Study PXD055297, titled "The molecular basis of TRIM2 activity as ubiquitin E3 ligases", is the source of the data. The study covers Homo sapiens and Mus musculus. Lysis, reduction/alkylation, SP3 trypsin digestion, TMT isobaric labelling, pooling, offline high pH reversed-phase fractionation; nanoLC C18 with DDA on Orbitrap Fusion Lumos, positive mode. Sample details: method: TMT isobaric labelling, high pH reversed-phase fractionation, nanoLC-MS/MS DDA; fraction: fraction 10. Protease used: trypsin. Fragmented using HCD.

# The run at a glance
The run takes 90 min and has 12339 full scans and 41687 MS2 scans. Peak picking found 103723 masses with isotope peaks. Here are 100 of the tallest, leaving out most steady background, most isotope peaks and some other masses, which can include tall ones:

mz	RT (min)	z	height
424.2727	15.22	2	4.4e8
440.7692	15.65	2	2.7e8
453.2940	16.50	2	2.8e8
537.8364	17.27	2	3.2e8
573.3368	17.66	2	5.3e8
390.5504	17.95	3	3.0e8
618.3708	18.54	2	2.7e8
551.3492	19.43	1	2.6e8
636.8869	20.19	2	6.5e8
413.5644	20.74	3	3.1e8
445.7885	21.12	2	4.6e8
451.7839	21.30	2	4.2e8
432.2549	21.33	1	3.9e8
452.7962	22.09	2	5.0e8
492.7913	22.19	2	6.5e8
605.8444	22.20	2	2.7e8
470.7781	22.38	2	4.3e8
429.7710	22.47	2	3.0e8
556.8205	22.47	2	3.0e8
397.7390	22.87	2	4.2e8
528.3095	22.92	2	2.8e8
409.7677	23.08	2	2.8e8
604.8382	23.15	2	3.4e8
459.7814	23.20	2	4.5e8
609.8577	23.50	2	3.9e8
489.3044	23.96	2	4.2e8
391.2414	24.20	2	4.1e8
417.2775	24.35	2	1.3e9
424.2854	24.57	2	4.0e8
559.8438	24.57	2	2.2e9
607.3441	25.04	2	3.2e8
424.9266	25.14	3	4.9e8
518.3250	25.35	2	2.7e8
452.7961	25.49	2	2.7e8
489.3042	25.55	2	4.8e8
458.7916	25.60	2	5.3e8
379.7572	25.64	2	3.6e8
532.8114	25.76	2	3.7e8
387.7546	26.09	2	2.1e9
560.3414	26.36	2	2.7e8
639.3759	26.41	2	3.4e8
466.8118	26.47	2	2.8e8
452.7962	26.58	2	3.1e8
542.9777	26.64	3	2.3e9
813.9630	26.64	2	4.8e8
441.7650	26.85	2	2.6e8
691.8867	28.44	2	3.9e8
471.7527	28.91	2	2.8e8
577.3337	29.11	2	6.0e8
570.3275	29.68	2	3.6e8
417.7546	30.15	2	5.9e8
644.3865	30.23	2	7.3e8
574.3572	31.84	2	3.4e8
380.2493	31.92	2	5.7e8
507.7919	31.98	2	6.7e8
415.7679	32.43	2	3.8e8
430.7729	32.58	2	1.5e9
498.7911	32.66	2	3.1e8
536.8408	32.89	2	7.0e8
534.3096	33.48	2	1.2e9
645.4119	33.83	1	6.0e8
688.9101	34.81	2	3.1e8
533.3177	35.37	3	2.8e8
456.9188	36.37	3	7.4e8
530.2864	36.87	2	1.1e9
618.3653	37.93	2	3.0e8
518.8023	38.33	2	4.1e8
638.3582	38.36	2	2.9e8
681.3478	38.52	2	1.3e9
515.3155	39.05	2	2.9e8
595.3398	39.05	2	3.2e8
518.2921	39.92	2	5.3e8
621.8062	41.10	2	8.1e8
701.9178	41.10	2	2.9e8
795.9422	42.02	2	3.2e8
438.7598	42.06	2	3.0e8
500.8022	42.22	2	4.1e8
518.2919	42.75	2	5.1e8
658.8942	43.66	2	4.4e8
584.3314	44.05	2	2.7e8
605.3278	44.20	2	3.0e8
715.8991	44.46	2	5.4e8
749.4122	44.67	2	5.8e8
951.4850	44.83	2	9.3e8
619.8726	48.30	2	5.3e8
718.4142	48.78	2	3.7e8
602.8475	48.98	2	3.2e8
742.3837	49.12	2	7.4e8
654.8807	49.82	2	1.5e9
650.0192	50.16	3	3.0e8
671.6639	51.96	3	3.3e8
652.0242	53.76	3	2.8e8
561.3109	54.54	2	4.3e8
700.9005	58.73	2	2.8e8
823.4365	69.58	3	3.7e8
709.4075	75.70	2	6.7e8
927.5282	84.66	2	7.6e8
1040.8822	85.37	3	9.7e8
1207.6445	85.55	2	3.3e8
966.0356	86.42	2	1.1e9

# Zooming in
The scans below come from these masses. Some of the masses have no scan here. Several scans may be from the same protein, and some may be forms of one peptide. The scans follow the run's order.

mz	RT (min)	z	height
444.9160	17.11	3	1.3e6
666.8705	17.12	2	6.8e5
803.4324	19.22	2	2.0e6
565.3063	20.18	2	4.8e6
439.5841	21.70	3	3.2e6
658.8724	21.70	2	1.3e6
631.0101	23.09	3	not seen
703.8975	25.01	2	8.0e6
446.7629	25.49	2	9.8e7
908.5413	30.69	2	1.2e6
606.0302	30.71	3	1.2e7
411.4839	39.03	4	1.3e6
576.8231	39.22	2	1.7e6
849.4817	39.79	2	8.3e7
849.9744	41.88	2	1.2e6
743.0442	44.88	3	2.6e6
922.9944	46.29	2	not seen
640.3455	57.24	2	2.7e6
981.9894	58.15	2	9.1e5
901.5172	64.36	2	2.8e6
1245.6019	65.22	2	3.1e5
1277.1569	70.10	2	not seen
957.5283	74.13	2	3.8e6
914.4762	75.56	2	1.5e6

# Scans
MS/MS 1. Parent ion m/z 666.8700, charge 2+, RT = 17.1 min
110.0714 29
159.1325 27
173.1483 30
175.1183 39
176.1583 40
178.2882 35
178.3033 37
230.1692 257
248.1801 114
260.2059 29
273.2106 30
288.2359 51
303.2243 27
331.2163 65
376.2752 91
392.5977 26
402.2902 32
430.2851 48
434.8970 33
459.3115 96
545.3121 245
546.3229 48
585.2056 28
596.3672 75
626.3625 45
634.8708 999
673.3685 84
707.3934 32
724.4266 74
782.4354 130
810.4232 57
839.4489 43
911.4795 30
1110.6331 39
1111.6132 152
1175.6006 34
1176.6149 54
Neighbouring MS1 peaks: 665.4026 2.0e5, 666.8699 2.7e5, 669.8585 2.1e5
Matches: {"[TMT6plex]-TVDQHM[Oxidation]K[TMT6plex]": "high, 99%"}
Ion assignments: 110.07 (imm(H)) | 230.17 (intact tag) | 303.22 (a1) | 331.22 (b1) | 376.28 (y1) | 402.29 (a2) | 430.29 (b2) | 459.31 (y2-CH4SO) | 545.31 (b3) | 596.37 (y3-CH4SO) | 634.87 (parent-CH4SO(2+)) | 673.37 (b4) | 724.43 (y4-CH4SO) | 782.44 (a5) | 810.42 (b5) | 839.45 (y5-CH4SO)

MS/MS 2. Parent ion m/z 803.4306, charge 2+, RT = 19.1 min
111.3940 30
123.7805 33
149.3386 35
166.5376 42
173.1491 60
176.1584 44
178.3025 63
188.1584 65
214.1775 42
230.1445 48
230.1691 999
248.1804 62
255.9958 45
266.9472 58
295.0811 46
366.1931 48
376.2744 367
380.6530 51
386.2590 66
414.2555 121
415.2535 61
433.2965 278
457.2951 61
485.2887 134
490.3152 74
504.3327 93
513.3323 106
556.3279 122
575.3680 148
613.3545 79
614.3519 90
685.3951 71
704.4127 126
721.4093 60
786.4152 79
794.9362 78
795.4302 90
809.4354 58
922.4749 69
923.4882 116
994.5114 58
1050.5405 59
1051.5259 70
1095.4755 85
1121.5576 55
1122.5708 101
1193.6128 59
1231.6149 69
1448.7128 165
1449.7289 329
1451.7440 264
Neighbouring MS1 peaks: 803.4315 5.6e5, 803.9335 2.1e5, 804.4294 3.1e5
Matches: {"[TMT6plex]-PSAAGAGGSSSGNK[TMT6plex]": "high, 99%"}
Ion assignments: 230.17 (intact tag) | 376.27 (y1) | 386.26 (a2) | 414.26 (b2) | 457.30 (a3) | 485.29 (b3) | 490.32 (y2) | 556.33 (b4) | 613.35 (b5) | 721.41 (y5) | 922.47 (y8) | 1050.54 (y10) | 1121.56 (y11)

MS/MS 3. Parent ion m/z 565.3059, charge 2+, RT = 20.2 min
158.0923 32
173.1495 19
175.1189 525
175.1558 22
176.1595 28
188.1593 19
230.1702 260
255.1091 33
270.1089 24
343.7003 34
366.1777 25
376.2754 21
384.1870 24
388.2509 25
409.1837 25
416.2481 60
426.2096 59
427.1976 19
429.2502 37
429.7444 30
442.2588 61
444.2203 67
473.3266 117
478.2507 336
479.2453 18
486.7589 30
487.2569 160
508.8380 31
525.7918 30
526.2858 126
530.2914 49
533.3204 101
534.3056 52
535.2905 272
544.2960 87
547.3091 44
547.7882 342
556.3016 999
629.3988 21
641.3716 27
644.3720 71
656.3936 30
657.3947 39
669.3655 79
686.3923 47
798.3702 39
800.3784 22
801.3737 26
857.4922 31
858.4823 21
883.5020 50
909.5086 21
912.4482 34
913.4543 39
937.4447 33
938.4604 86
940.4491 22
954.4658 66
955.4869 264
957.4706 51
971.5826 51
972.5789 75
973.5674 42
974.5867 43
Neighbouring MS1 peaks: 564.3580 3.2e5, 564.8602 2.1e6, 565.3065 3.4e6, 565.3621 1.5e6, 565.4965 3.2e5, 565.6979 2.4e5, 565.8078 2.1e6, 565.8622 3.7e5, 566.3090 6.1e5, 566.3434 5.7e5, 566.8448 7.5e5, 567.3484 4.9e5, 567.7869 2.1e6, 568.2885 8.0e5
Matches: {"[TMT6plex]-WNRPGDR": "low, 60%"}
Ion assignments: 158.09 (y1-NH3) | 175.12 (y1) | 230.17 (intact tag) | 270.11 (int PGD) | 388.25 (a1) | 416.25 (b1) | 426.21 (y4-H2O) | 427.20 (y4-NH3) | 444.22 (y4) | 478.25 (b6(2+)) | 530.29 (b2) | 556.30 (parent-H2O(2+)) | 669.37 (b3-NH3) | 686.39 (b3) | 938.46 (b6-NH3) | 955.49 (b6)

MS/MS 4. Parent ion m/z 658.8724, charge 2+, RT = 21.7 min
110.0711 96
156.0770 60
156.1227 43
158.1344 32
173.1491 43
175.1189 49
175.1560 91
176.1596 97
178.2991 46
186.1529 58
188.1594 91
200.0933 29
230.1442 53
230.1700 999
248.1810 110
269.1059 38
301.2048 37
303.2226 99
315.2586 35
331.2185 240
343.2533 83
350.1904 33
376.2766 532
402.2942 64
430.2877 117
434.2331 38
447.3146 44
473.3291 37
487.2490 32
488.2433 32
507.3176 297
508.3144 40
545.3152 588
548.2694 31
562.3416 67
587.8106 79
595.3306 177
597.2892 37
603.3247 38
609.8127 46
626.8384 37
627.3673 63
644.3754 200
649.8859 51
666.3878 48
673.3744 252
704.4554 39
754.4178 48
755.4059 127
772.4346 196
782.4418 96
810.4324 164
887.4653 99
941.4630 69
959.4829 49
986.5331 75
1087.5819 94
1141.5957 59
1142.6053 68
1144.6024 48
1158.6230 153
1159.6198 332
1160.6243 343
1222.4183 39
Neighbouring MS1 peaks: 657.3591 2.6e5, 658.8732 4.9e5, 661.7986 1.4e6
Compared with scan 1, the neutral mass is about 16.00 Da lighter. The peaks in common include that scan's b1, b2, b3, b4, b5 and y1.
Matches: {"[TMT6plex]-TVDQHMK[TMT6plex]": "high, 99%"}
Ion assignments: 110.07 (imm(H)) | 230.17 (intact tag) | 269.11 (int HM) | 303.22 (a1) | 331.22 (b1) | 376.28 (y1) | 402.29 (a2) | 430.29 (b2) | 507.32 (y2) | 545.32 (b3) | 644.38 (y3) | 673.37 (b4) | 755.41 (y4-NH3) | 772.43 (y4) | 782.44 (a5) | 810.43 (b5) | 887.47 (y5) | 986.53 (y6)

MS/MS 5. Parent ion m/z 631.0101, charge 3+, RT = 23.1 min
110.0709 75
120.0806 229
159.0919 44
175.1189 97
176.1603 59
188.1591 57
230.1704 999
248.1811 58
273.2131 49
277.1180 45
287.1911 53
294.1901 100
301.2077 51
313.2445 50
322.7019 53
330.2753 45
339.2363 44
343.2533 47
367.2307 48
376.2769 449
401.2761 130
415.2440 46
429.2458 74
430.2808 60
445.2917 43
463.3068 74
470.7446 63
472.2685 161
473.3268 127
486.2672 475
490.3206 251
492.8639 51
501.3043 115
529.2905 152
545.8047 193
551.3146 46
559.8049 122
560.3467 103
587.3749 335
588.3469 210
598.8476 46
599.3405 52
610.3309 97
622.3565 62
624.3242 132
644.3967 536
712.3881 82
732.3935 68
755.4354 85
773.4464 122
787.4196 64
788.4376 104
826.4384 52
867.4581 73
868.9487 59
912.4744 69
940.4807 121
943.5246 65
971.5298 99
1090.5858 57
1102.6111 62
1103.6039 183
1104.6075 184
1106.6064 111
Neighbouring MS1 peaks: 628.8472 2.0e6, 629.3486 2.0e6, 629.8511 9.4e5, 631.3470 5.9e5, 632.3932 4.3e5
Matches: {"TQK[TMT6plex]GELGM[Oxidation]SPPGSK[TMT6plex]": "medium, 70%", "TQK[TMT6plex]GELGMSPP[Oxidation]GSK[TMT6plex]": "very low, 10%"}
Ion assignments under the best match: 230.17 (intact tag) | 294.19 (b3(2+)) | 322.70 (b4(2+)) | 376.28 (y1) | 445.29 (y2-H2O) | 463.31 (y2) | 472.27 (b7(2+)) | 559.80 (y9(2+)) | 587.37 (b3) | 624.32 (y10(2+)) | 644.40 (b4) | 755.44 (b5-H2O) | 773.45 (b5) | 943.52 (b7) | 1090.59 (b8)

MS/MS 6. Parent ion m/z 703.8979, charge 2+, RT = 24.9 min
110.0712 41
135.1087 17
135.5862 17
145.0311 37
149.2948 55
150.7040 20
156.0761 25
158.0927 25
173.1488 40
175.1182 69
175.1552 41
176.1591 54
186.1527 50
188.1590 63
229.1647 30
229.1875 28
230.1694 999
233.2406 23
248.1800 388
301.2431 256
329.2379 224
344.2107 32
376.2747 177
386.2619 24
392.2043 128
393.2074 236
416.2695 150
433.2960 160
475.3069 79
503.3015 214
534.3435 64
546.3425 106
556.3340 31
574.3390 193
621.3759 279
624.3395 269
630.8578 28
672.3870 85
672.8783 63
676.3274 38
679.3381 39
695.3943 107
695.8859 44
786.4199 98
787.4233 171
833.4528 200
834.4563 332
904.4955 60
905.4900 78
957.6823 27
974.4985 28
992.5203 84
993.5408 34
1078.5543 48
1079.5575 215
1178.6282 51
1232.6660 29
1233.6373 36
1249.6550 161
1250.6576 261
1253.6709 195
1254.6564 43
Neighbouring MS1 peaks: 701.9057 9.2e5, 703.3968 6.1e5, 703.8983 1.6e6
Matches: {"[TMT6plex]-VSSAPDSTGK[TMT6plex]": "high, 99%"}
Ion assignments: 230.17 (intact tag) | 301.24 (a1) | 329.24 (b1) | 376.27 (y1) | 416.27 (b2) | 433.30 (y2) | 475.31 (a3) | 503.30 (b3) | 534.34 (y3) | 546.34 (a4) | 574.34 (b4) | 621.38 (y4) | 786.42 (b6) | 833.45 (y6) | 904.50 (y7) | 974.50 (b8) | 1078.55 (y9)

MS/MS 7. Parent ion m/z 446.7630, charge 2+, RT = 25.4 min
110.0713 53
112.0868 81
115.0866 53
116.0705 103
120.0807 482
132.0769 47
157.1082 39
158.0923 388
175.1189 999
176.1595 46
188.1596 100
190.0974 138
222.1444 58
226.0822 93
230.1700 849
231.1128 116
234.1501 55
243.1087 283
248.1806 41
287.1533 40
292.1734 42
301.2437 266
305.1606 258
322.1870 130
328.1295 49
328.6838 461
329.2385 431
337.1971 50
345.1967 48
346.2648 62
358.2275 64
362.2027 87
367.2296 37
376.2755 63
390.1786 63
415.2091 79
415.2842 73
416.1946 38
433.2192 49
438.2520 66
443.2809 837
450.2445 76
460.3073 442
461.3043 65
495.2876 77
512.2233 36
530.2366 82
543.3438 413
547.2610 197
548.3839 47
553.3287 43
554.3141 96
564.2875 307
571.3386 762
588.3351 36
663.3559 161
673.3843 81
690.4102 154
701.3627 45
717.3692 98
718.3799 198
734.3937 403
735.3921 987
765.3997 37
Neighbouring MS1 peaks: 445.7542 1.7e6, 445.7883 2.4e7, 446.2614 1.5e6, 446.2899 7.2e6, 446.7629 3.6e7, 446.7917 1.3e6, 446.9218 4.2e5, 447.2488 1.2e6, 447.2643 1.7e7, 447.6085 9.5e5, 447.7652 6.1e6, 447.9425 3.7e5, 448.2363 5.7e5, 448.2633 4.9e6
Matches: unassigned

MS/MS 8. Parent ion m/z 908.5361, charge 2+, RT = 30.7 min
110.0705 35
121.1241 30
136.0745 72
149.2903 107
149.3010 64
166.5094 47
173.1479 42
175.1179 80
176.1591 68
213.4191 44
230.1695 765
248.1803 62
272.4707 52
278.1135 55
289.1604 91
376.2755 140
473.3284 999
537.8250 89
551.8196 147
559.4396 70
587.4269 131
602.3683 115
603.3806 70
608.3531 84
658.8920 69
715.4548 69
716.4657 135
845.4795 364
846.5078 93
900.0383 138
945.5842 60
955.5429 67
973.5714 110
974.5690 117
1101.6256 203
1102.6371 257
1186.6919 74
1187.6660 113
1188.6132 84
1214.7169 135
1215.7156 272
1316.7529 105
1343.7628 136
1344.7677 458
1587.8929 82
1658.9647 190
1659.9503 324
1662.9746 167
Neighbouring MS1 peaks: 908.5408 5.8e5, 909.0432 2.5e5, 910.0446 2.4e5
Matches: {"[TMT6plex]-K[TMT6plex]EEQQLEPK[TMT6plex]": "fairly high, 90%"}
Ion assignments: 230.17 (intact tag) | 376.28 (y1) | 473.33 (y2) | 559.44 (a1) | 587.43 (b1) | 602.37 (y3) | 715.45 (y4) | 716.47 (b2) | 900.04 (parent-NH3(2+)) | 973.57 (b4) | 974.57 (b4 isotope) | 1101.63 (b5) | 1102.64 (b5 isotope) | 1214.72 (b6) | 1343.76 (b7)

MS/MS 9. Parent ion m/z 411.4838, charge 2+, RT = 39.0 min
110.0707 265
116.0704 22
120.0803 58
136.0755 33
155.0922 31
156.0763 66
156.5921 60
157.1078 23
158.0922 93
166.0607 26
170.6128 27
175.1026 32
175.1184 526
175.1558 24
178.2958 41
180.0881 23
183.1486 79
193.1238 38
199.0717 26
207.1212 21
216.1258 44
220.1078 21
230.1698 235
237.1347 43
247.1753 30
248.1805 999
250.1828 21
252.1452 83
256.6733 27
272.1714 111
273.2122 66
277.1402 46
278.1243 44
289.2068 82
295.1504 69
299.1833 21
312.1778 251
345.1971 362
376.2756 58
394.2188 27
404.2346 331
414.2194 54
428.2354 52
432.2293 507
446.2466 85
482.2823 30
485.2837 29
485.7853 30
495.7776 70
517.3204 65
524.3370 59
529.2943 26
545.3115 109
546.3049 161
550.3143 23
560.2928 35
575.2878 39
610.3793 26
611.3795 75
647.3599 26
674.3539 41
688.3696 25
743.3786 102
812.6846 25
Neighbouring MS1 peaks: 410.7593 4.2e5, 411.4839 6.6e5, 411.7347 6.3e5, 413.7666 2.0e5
Matches: none found

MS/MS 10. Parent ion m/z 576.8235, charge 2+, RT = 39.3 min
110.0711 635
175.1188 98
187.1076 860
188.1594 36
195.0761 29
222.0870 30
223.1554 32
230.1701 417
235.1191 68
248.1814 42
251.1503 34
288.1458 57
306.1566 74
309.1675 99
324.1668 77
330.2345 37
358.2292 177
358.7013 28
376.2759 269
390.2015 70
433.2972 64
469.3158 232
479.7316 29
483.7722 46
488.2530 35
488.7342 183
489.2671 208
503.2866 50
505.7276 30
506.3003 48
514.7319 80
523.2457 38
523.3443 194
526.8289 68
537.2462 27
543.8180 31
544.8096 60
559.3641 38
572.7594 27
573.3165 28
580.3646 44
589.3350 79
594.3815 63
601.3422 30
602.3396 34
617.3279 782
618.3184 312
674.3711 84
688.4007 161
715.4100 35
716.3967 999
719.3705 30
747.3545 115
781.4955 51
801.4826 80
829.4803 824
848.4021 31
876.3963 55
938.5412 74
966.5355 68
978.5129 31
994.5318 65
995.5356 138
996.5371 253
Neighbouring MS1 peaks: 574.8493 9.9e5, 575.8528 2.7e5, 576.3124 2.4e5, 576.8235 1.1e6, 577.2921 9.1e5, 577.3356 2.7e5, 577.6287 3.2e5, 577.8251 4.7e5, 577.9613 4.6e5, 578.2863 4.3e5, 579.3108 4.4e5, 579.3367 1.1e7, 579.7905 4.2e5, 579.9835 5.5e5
Matches: {"[TMT6plex]-QMQVLHPA": "high, 98%"}
Ion assignments: 110.07 (imm(H)) | 187.11 (y2) | 223.16 (int LH-CO) | 230.17 (intact tag) | 235.12 (int HP) | 251.15 (int LH) | 306.16 (y3-H2O) | 324.17 (y3) | 330.23 (a1) | 358.23 (b1) | 483.77 (b6(2+)) | 489.27 (b2) | 589.34 (a3) | 617.33 (b3) | 688.40 (a4) | 716.40 (b4) | 801.48 (a5) | 829.48 (b5) | 938.54 (a6) | 966.54 (b6)

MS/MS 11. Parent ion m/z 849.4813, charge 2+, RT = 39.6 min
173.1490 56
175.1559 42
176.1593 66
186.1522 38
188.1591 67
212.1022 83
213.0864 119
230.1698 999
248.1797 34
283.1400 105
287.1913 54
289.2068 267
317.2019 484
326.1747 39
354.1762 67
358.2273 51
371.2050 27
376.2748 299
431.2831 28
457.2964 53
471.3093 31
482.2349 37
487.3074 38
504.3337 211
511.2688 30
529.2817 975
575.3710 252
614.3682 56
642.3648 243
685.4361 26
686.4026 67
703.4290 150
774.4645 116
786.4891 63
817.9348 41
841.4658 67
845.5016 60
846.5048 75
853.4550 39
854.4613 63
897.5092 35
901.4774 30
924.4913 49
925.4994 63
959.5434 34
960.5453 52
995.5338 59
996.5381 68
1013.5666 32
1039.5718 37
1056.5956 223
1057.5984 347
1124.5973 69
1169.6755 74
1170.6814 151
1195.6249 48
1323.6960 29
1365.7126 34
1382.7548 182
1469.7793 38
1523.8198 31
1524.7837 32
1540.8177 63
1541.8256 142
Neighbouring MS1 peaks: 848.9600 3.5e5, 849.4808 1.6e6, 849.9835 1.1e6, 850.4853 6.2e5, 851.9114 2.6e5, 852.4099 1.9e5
Matches: {"[TMT6plex]-SPDLPNAAQAQK[TMT6plex]": "high, 99%"}
Ion assignments: 212.10 (int PN) | 213.09 (int PD) | 230.17 (intact tag) | 283.14 (int PNA) | 289.21 (a1) | 317.20 (b1) | 354.18 (int PNAA) | 376.27 (y1) | 482.23 (int PNAAQ) | 487.31 (y2-NH3) | 504.33 (y2) | 511.27 (b3-H2O) | 529.28 (b3) | 575.37 (y3) | 614.37 (a4) | 642.36 (b4) | 686.40 (y4-NH3) | 703.43 (y4) | 774.46 (y5) | 845.50 (y6) | 853.46 (b6) | 924.49 (b7) | 959.54 (y7) | 995.53 (b8) | 996.54 (b8 isotope) | 1039.57 (y8-NH3) | 1056.60 (y8) | 1169.68 (y9)

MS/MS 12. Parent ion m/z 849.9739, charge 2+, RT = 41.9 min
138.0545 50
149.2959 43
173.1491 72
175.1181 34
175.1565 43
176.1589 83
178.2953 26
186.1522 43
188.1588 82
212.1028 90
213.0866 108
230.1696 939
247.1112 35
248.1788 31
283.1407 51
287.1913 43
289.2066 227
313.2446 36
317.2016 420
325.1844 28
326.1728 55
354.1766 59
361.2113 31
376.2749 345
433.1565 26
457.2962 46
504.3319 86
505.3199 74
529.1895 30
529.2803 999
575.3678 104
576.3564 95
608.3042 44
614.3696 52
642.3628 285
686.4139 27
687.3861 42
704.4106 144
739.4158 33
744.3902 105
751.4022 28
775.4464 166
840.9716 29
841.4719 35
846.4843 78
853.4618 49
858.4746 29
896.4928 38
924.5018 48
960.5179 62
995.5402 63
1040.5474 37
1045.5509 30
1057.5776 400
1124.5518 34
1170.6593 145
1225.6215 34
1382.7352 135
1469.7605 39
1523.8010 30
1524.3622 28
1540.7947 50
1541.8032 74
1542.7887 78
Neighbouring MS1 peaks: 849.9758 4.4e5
Compared with scan 11, the neutral mass is about 0.99 Da heavier. Shared peaks include scan 11's b1, b3, b4, b6, b7, b8 and y1. Shifted by that mass: that scan's y2 to 505.32, y3 to 576.36, y4 to 704.41, y5 to 775.45, y6 to 846.48.
Matches: {"[TMT6plex]-SPDLPNAAQAQ[Deamidated]K[TMT6plex]": "medium, 80%", "[TMT6plex]-SPDLPNAAQ[Deamidated]AQK[TMT6plex]": "very low, 15%"}
Ion assignments under the best match: 212.10 (int PN) | 213.09 (int PD) | 230.17 (intact tag) | 283.14 (int PNA) | 289.21 (a1) | 317.20 (b1) | 325.18 (int LPN) | 354.18 (int PNAA) | 376.27 (y1) | 505.32 (y2) | 529.28 (b3) | 576.36 (y3) | 608.30 (int PDLPNA) | 614.37 (a4) | 642.36 (b4) | 687.39 (y4-NH3) | 704.41 (y4) | 739.42 (b5) | 775.45 (y5) | 840.97 (parent-H2O(2+)) | 841.47 (parent-H2O(2+) isotope) | 846.48 (y6) | 853.46 (b6) | 924.50 (b7) | 960.52 (y7) | 995.54 (b8) | 1040.55 (y8-NH3) | 1057.58 (y8) | 1170.66 (y9) | 1382.74 (y11)

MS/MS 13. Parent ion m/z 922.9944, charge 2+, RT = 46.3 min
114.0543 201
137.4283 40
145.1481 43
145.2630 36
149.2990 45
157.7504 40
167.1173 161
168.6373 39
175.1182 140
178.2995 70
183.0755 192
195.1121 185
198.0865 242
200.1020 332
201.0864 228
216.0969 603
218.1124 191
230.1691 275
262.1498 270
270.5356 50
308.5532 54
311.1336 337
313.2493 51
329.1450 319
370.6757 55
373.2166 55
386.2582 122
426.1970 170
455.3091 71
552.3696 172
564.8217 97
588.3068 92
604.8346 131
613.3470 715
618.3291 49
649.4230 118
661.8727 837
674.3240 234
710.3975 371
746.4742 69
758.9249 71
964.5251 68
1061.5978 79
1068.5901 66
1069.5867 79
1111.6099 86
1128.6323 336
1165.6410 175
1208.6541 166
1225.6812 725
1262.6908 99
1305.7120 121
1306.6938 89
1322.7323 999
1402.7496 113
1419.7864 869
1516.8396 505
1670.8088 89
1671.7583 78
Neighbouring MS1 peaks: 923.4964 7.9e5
Matches: {"[Acetyl]-ASQPPPPPK[TMT6plex]PWESR": "high, 99%"}
Ion assignments: 114.05 (b1) | 167.12 (int PP-CO) | 175.12 (y1) | 183.08 (b2-H2O) | 195.11 (int PP) | 198.09 (int SQ-H2O) | 201.09 (b2) | 216.10 (int SQ) | 230.17 (intact tag) | 262.15 (y2) | 311.13 (b3-H2O) | 329.15 (b3) | 426.20 (b4) | 552.37 (int PPK[TMT6plex]) | 564.82 (y7(2+)) | 604.83 (y8-NH3(2+)) | 613.35 (y8(2+)) | 649.42 (int PPPK[TMT6plex]) | 661.87 (y9(2+)) | 674.32 (y5) | 710.40 (y10(2+)) | 746.47 (int PPPPK[TMT6plex]) | 758.92 (y11(2+)) | 1111.61 (y7-NH3) | 1128.63 (y7) | 1208.65 (y8-NH3) | 1225.68 (y8) | 1305.71 (y9-NH3) | 1322.73 (y9) | 1419.79 (y10) | 1516.84 (y11)

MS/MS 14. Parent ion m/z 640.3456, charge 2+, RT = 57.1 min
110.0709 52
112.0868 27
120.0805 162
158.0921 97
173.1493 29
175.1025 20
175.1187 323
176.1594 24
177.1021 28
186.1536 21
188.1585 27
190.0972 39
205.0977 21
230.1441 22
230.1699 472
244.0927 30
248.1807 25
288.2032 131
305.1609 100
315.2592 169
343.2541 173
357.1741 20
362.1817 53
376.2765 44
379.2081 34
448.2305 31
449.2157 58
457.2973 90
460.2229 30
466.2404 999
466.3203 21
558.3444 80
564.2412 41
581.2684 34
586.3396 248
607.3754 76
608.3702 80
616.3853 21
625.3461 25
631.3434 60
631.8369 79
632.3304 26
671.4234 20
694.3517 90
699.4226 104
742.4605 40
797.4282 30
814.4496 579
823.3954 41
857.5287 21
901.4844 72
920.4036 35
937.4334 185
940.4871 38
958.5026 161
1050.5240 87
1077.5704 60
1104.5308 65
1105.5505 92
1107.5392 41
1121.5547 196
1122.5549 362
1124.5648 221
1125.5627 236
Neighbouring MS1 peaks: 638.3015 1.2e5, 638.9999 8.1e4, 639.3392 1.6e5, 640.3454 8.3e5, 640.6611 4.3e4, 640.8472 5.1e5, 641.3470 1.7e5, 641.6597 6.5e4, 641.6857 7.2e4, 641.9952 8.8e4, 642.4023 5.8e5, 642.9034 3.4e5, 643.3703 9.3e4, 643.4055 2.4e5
Matches: {"[TMT6plex]-INELDSGFR": "high, 99%"}
Ion assignments: 112.09 (imm(R-NH3)) | 120.08 (imm(F)) | 158.09 (y1-NH3) | 175.12 (y1) | 177.10 (int GF-CO) | 205.10 (int GF) | 230.17 (intact tag) | 244.09 (int NE) | 305.16 (y2-NH3) | 315.26 (a1) | 343.25 (b1) | 357.17 (int NEL) | 362.18 (y3-NH3) | 379.21 (y3) | 448.23 (y4-H2O) | 449.22 (y4-NH3) | 457.30 (b2) | 466.24 (y4) | 558.34 (a3) | 564.24 (y5-NH3) | 581.27 (y5) | 586.34 (b3) | 631.34 (parent-H2O(2+)) | 631.84 (parent-NH3(2+)) | 694.35 (y6) | 699.42 (b4) | 797.43 (b5-NH3) | 814.45 (b5) | 823.40 (y7) | 901.48 (b6) | 920.40 (y8-NH3) | 937.43 (y8) | 940.49 (b7-H2O) | 958.50 (b7)

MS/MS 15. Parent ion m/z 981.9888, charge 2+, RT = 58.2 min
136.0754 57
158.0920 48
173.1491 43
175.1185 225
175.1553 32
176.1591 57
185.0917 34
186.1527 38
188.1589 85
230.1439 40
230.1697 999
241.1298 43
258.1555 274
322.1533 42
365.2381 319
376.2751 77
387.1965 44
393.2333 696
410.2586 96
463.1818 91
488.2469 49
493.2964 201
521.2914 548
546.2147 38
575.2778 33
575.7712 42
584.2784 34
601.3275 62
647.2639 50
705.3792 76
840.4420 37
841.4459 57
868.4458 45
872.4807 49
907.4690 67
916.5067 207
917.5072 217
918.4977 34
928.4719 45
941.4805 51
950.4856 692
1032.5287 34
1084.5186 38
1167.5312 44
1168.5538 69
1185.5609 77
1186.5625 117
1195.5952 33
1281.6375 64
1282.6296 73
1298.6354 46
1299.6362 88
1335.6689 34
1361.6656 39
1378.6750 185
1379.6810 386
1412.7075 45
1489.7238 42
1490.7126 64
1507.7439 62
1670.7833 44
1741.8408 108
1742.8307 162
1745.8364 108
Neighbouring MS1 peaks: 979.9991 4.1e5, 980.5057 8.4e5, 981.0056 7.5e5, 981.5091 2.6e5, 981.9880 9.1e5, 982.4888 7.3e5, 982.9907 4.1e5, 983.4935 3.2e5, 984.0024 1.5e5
Matches: {"[TMT6plex]-YQPSYDTTILTEM[Oxidation]R": "high, 99%"}
Ion assignments: 136.08 (imm(Y)) | 158.09 (y1-NH3) | 175.12 (y1) | 230.17 (intact tag) | 258.16 (y2-CH4SO) | 322.15 (y2) | 365.24 (a1) | 387.20 (y3-CH4SO) | 393.23 (b1) | 463.18 (int PSYD) | 488.25 (y4-CH4SO) | 493.30 (a2) | 521.29 (b2) | 601.33 (y5-CH4SO) | 705.38 (b4) | 840.44 (a5) | 868.45 (b5) | 916.51 (y8-CH4SO) | 917.51 (y8-CH4SO isotope) | 1084.52 (b7) | 1185.56 (b8) | 1281.64 (y11-CH4SO) | 1282.63 (y11-CH4SO isotope) | 1298.64 (b9) | 1378.68 (y12-CH4SO)

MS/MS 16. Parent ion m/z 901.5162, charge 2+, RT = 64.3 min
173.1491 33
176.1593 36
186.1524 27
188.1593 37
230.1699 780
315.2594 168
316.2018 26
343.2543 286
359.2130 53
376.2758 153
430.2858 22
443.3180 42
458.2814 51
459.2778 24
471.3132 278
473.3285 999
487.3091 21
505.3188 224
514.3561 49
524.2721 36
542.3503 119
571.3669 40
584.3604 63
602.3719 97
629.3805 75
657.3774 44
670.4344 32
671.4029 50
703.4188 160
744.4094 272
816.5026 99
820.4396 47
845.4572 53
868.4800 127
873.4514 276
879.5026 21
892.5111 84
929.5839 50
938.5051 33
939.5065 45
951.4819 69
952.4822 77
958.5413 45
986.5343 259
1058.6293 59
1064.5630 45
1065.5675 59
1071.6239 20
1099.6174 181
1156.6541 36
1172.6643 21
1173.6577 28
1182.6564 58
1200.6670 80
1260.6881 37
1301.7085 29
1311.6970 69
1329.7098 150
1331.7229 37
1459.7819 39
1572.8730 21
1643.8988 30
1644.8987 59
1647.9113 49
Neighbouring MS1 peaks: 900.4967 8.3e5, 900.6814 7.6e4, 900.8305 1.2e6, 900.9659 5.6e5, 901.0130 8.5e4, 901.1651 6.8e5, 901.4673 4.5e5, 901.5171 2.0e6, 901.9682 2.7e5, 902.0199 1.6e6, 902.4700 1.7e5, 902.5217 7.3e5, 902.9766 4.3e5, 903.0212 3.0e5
Matches: {"[TMT6plex]-LQASDELLTEPK[TMT6plex]": "high, 99%"}
Ion assignments: 230.17 (intact tag) | 315.26 (a1) | 343.25 (b1) | 376.28 (y1) | 443.32 (a2) | 471.31 (b2) | 473.33 (y2) | 514.36 (a3) | 542.35 (b3) | 584.36 (y3-H2O) | 602.37 (y3) | 629.38 (b4) | 703.42 (y4) | 744.41 (b5) | 816.50 (y5) | 845.46 (a6) | 873.45 (b6) | 892.51 (parent-H2O(2+)) | 929.58 (y6) | 958.54 (a7) | 986.53 (b7) | 1058.63 (y7) | 1071.62 (a8) | 1099.62 (b8) | 1172.66 (a9) | 1173.66 (y8) | 1182.66 (b9-H2O) | 1200.67 (b9) | 1260.69 (y9) | 1301.71 (a10) | 1311.70 (b10-H2O) | 1329.71 (b10) | 1331.72 (y10) | 1459.78 (y11)

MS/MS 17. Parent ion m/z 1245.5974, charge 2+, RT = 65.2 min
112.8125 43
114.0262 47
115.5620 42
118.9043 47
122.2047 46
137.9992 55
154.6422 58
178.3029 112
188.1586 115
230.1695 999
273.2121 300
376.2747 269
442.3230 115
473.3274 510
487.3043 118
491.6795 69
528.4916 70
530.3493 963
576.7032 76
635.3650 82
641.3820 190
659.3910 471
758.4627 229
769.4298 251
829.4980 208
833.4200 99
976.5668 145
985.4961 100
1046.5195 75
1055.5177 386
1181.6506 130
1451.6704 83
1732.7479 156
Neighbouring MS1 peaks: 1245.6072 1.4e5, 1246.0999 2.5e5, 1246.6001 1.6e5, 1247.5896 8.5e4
Matches: unknown

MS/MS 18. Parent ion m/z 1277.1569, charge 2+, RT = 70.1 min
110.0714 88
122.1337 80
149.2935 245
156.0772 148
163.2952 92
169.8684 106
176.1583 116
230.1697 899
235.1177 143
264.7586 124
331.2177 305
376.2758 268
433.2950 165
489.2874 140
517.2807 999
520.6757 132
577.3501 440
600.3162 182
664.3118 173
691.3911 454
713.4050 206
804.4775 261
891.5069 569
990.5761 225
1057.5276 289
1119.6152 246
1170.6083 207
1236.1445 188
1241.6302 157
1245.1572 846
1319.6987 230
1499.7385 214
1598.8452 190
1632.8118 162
Matches: {"[TMT6plex]-TADM[Oxidation]LGSAELAEEVSLNGSGK[TMT6plex]": "high, 99%"}
Ion assignments: 230.17 (intact tag) | 331.22 (b1) | 376.28 (y1) | 433.30 (y2) | 489.29 (a3) | 517.28 (b3) | 577.35 (y4) | 600.32 (b4-CH4SO) | 664.31 (b4) | 691.39 (y5) | 713.41 (b5-CH4SO) | 804.48 (y6) | 891.51 (y7) | 990.58 (y8) | 1057.53 (b9-CH4SO) | 1119.62 (y9) | 1245.16 (parent-CH4SO(2+)) | 1319.70 (y11) | 1499.74 (b13-CH4SO)

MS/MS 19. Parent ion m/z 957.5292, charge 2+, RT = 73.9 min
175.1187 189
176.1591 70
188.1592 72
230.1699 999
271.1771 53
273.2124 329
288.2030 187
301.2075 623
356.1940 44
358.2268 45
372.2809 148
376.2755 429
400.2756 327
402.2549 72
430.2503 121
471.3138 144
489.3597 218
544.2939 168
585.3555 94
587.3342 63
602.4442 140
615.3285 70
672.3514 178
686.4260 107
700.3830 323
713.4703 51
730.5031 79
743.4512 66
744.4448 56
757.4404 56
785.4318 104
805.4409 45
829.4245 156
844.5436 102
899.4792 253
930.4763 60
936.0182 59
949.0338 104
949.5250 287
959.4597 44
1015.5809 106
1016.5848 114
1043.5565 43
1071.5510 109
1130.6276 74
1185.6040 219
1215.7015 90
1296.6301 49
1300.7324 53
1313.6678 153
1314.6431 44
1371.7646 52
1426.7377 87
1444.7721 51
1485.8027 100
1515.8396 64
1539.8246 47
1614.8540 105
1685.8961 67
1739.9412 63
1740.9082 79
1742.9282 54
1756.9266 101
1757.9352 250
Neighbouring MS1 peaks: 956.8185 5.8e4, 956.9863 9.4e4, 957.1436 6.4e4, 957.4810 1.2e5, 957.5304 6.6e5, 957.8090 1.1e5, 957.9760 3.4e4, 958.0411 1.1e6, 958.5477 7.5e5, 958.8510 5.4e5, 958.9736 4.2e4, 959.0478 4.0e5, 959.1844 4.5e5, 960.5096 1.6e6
Matches: {"[TMT6plex]-AENAGLNPISTVTELR": "high, 99%"}
Ion assignments: 175.12 (y1) | 230.17 (intact tag) | 271.18 (y2-NH3) | 273.21 (a1) | 288.20 (y2) | 301.21 (b1) | 356.19 (int NAGL) | 402.25 (a2) | 430.25 (b2) | 544.29 (b3) | 587.33 (a4) | 615.33 (b4) | 672.35 (b5) | 757.44 (a6) | 785.43 (b6) | 805.44 (y7) | 899.48 (b7) | 1015.58 (y9) | 1016.58 (y9 isotope) | 1739.94 (b15)

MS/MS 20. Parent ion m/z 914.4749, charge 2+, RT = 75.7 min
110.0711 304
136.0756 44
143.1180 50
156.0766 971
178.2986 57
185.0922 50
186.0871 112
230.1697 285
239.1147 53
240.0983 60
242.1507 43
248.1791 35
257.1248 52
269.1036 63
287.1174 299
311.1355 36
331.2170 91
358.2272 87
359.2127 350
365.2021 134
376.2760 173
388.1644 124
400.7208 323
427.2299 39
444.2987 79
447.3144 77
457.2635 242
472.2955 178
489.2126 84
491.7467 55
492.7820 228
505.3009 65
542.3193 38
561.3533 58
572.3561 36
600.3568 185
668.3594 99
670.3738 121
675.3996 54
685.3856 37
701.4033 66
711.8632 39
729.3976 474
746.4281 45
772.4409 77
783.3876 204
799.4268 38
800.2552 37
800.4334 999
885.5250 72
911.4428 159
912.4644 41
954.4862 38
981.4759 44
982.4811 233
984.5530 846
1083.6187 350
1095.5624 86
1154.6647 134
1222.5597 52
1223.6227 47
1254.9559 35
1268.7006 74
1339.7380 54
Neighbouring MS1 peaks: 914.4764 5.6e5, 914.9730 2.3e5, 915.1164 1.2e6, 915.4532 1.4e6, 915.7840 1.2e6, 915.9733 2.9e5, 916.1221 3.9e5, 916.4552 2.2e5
Matches: {"[TMT6plex]-EIQEAIAVANATTMH": "high, 99%"}
Ion assignments: 110.07 (imm(H)) | 156.08 (y1) | 186.09 (int AN) | 230.17 (intact tag) | 242.15 (int IQ) | 257.12 (int ANA) | 287.12 (y2) | 331.22 (a1) | 359.21 (b1) | 388.16 (y3) | 444.30 (a2) | 472.30 (b2) | 489.21 (y4) | 572.36 (a3) | 600.36 (b3) | 701.40 (a4) | 729.40 (b4) | 772.44 (a5) | 800.43 (b5) | 984.55 (b7) | 1083.62 (b8) | 1154.66 (b9) | 1268.70 (b10) | 1339.74 (b11)

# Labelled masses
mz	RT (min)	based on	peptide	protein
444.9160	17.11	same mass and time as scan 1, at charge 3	[TMT6plex]-TVDQHM[Oxidation]K[TMT6plex]	Qrich1
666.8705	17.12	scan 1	[TMT6plex]-TVDQHM[Oxidation]K[TMT6plex]	Qrich1
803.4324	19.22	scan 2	[TMT6plex]-PSAAGAGGSSSGNK[TMT6plex]	Smarca5
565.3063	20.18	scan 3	[TMT6plex]-WNRPGDR (uncertain)	Ubp1 (or a close relative), if the peptide is right
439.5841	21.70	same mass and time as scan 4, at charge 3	[TMT6plex]-TVDQHMK[TMT6plex]	Qrich1
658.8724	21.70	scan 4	[TMT6plex]-TVDQHMK[TMT6plex]	Qrich1
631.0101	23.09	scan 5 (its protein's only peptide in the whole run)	TQK[TMT6plex]GELGM[Oxidation]SPPGSK[TMT6plex] (site uncertain)	CBX2 (rests on one peptide)
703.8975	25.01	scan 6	[TMT6plex]-VSSAPDSTGK[TMT6plex]	Pex13
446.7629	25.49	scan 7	no label	-
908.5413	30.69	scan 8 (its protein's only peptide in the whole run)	[TMT6plex]-K[TMT6plex]EEQQLEPK[TMT6plex]	Smap1 (rests on one peptide)
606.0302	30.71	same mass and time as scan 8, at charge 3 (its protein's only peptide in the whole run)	[TMT6plex]-K[TMT6plex]EEQQLEPK[TMT6plex]	Smap1 (rests on one peptide)
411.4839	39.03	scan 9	no label	-
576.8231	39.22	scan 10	[TMT6plex]-QMQVLHPA	Cct4
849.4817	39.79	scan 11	[TMT6plex]-SPDLPNAAQAQK[TMT6plex]	Smarca5
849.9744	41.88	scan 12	[TMT6plex]-SPDLPNAAQAQ[Deamidated]K[TMT6plex] (site uncertain)	Smarca5
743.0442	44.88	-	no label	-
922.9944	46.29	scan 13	[Acetyl]-ASQPPPPPK[TMT6plex]PWESR	Pex13
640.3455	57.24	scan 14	[TMT6plex]-INELDSGFR	Tsn
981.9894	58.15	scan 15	[TMT6plex]-YQPSYDTTILTEM[Oxidation]R	Ubp1
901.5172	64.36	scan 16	[TMT6plex]-LQASDELLTEPK[TMT6plex]	Rint1
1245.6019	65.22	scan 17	no label	-
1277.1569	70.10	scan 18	[TMT6plex]-TADM[Oxidation]LGSAELAEEVSLNGSGK[TMT6plex]	Cct4
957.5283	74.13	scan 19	[TMT6plex]-AENAGLNPISTVTELR	Cct4
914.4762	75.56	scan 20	[TMT6plex]-EIQEAIAVANATTMH	Qrich1

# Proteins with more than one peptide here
- Scans 1, 4 and 20: 2 peptides of Transcriptional regulator QRICH1 (Qrich1, Q3UA37). These scans cover residues 639-645 and 763-777 of its 777 residues.
- Scans 2, 11 and 12: 2 peptides of SWI/SNF-related matrix-associated actin-dependent regulator of chromatin subfamily A member 5 (Smarca5, Q91ZW3). These scans cover residues 20-33 and 802-813 of its 1051 residues.
- Scans 6 and 13: 2 peptides of Peroxisomal membrane protein PEX13 (Pex13, Q9D0K1). These scans cover residues 2-15 and 389-398 of its 405 residues.
- Scans 10, 18 and 19: 3 peptides of T-complex protein 1 subunit delta (Cct4, P80315). These scans cover residues 80-87, 352-372 and 466-481 of its 539 residues.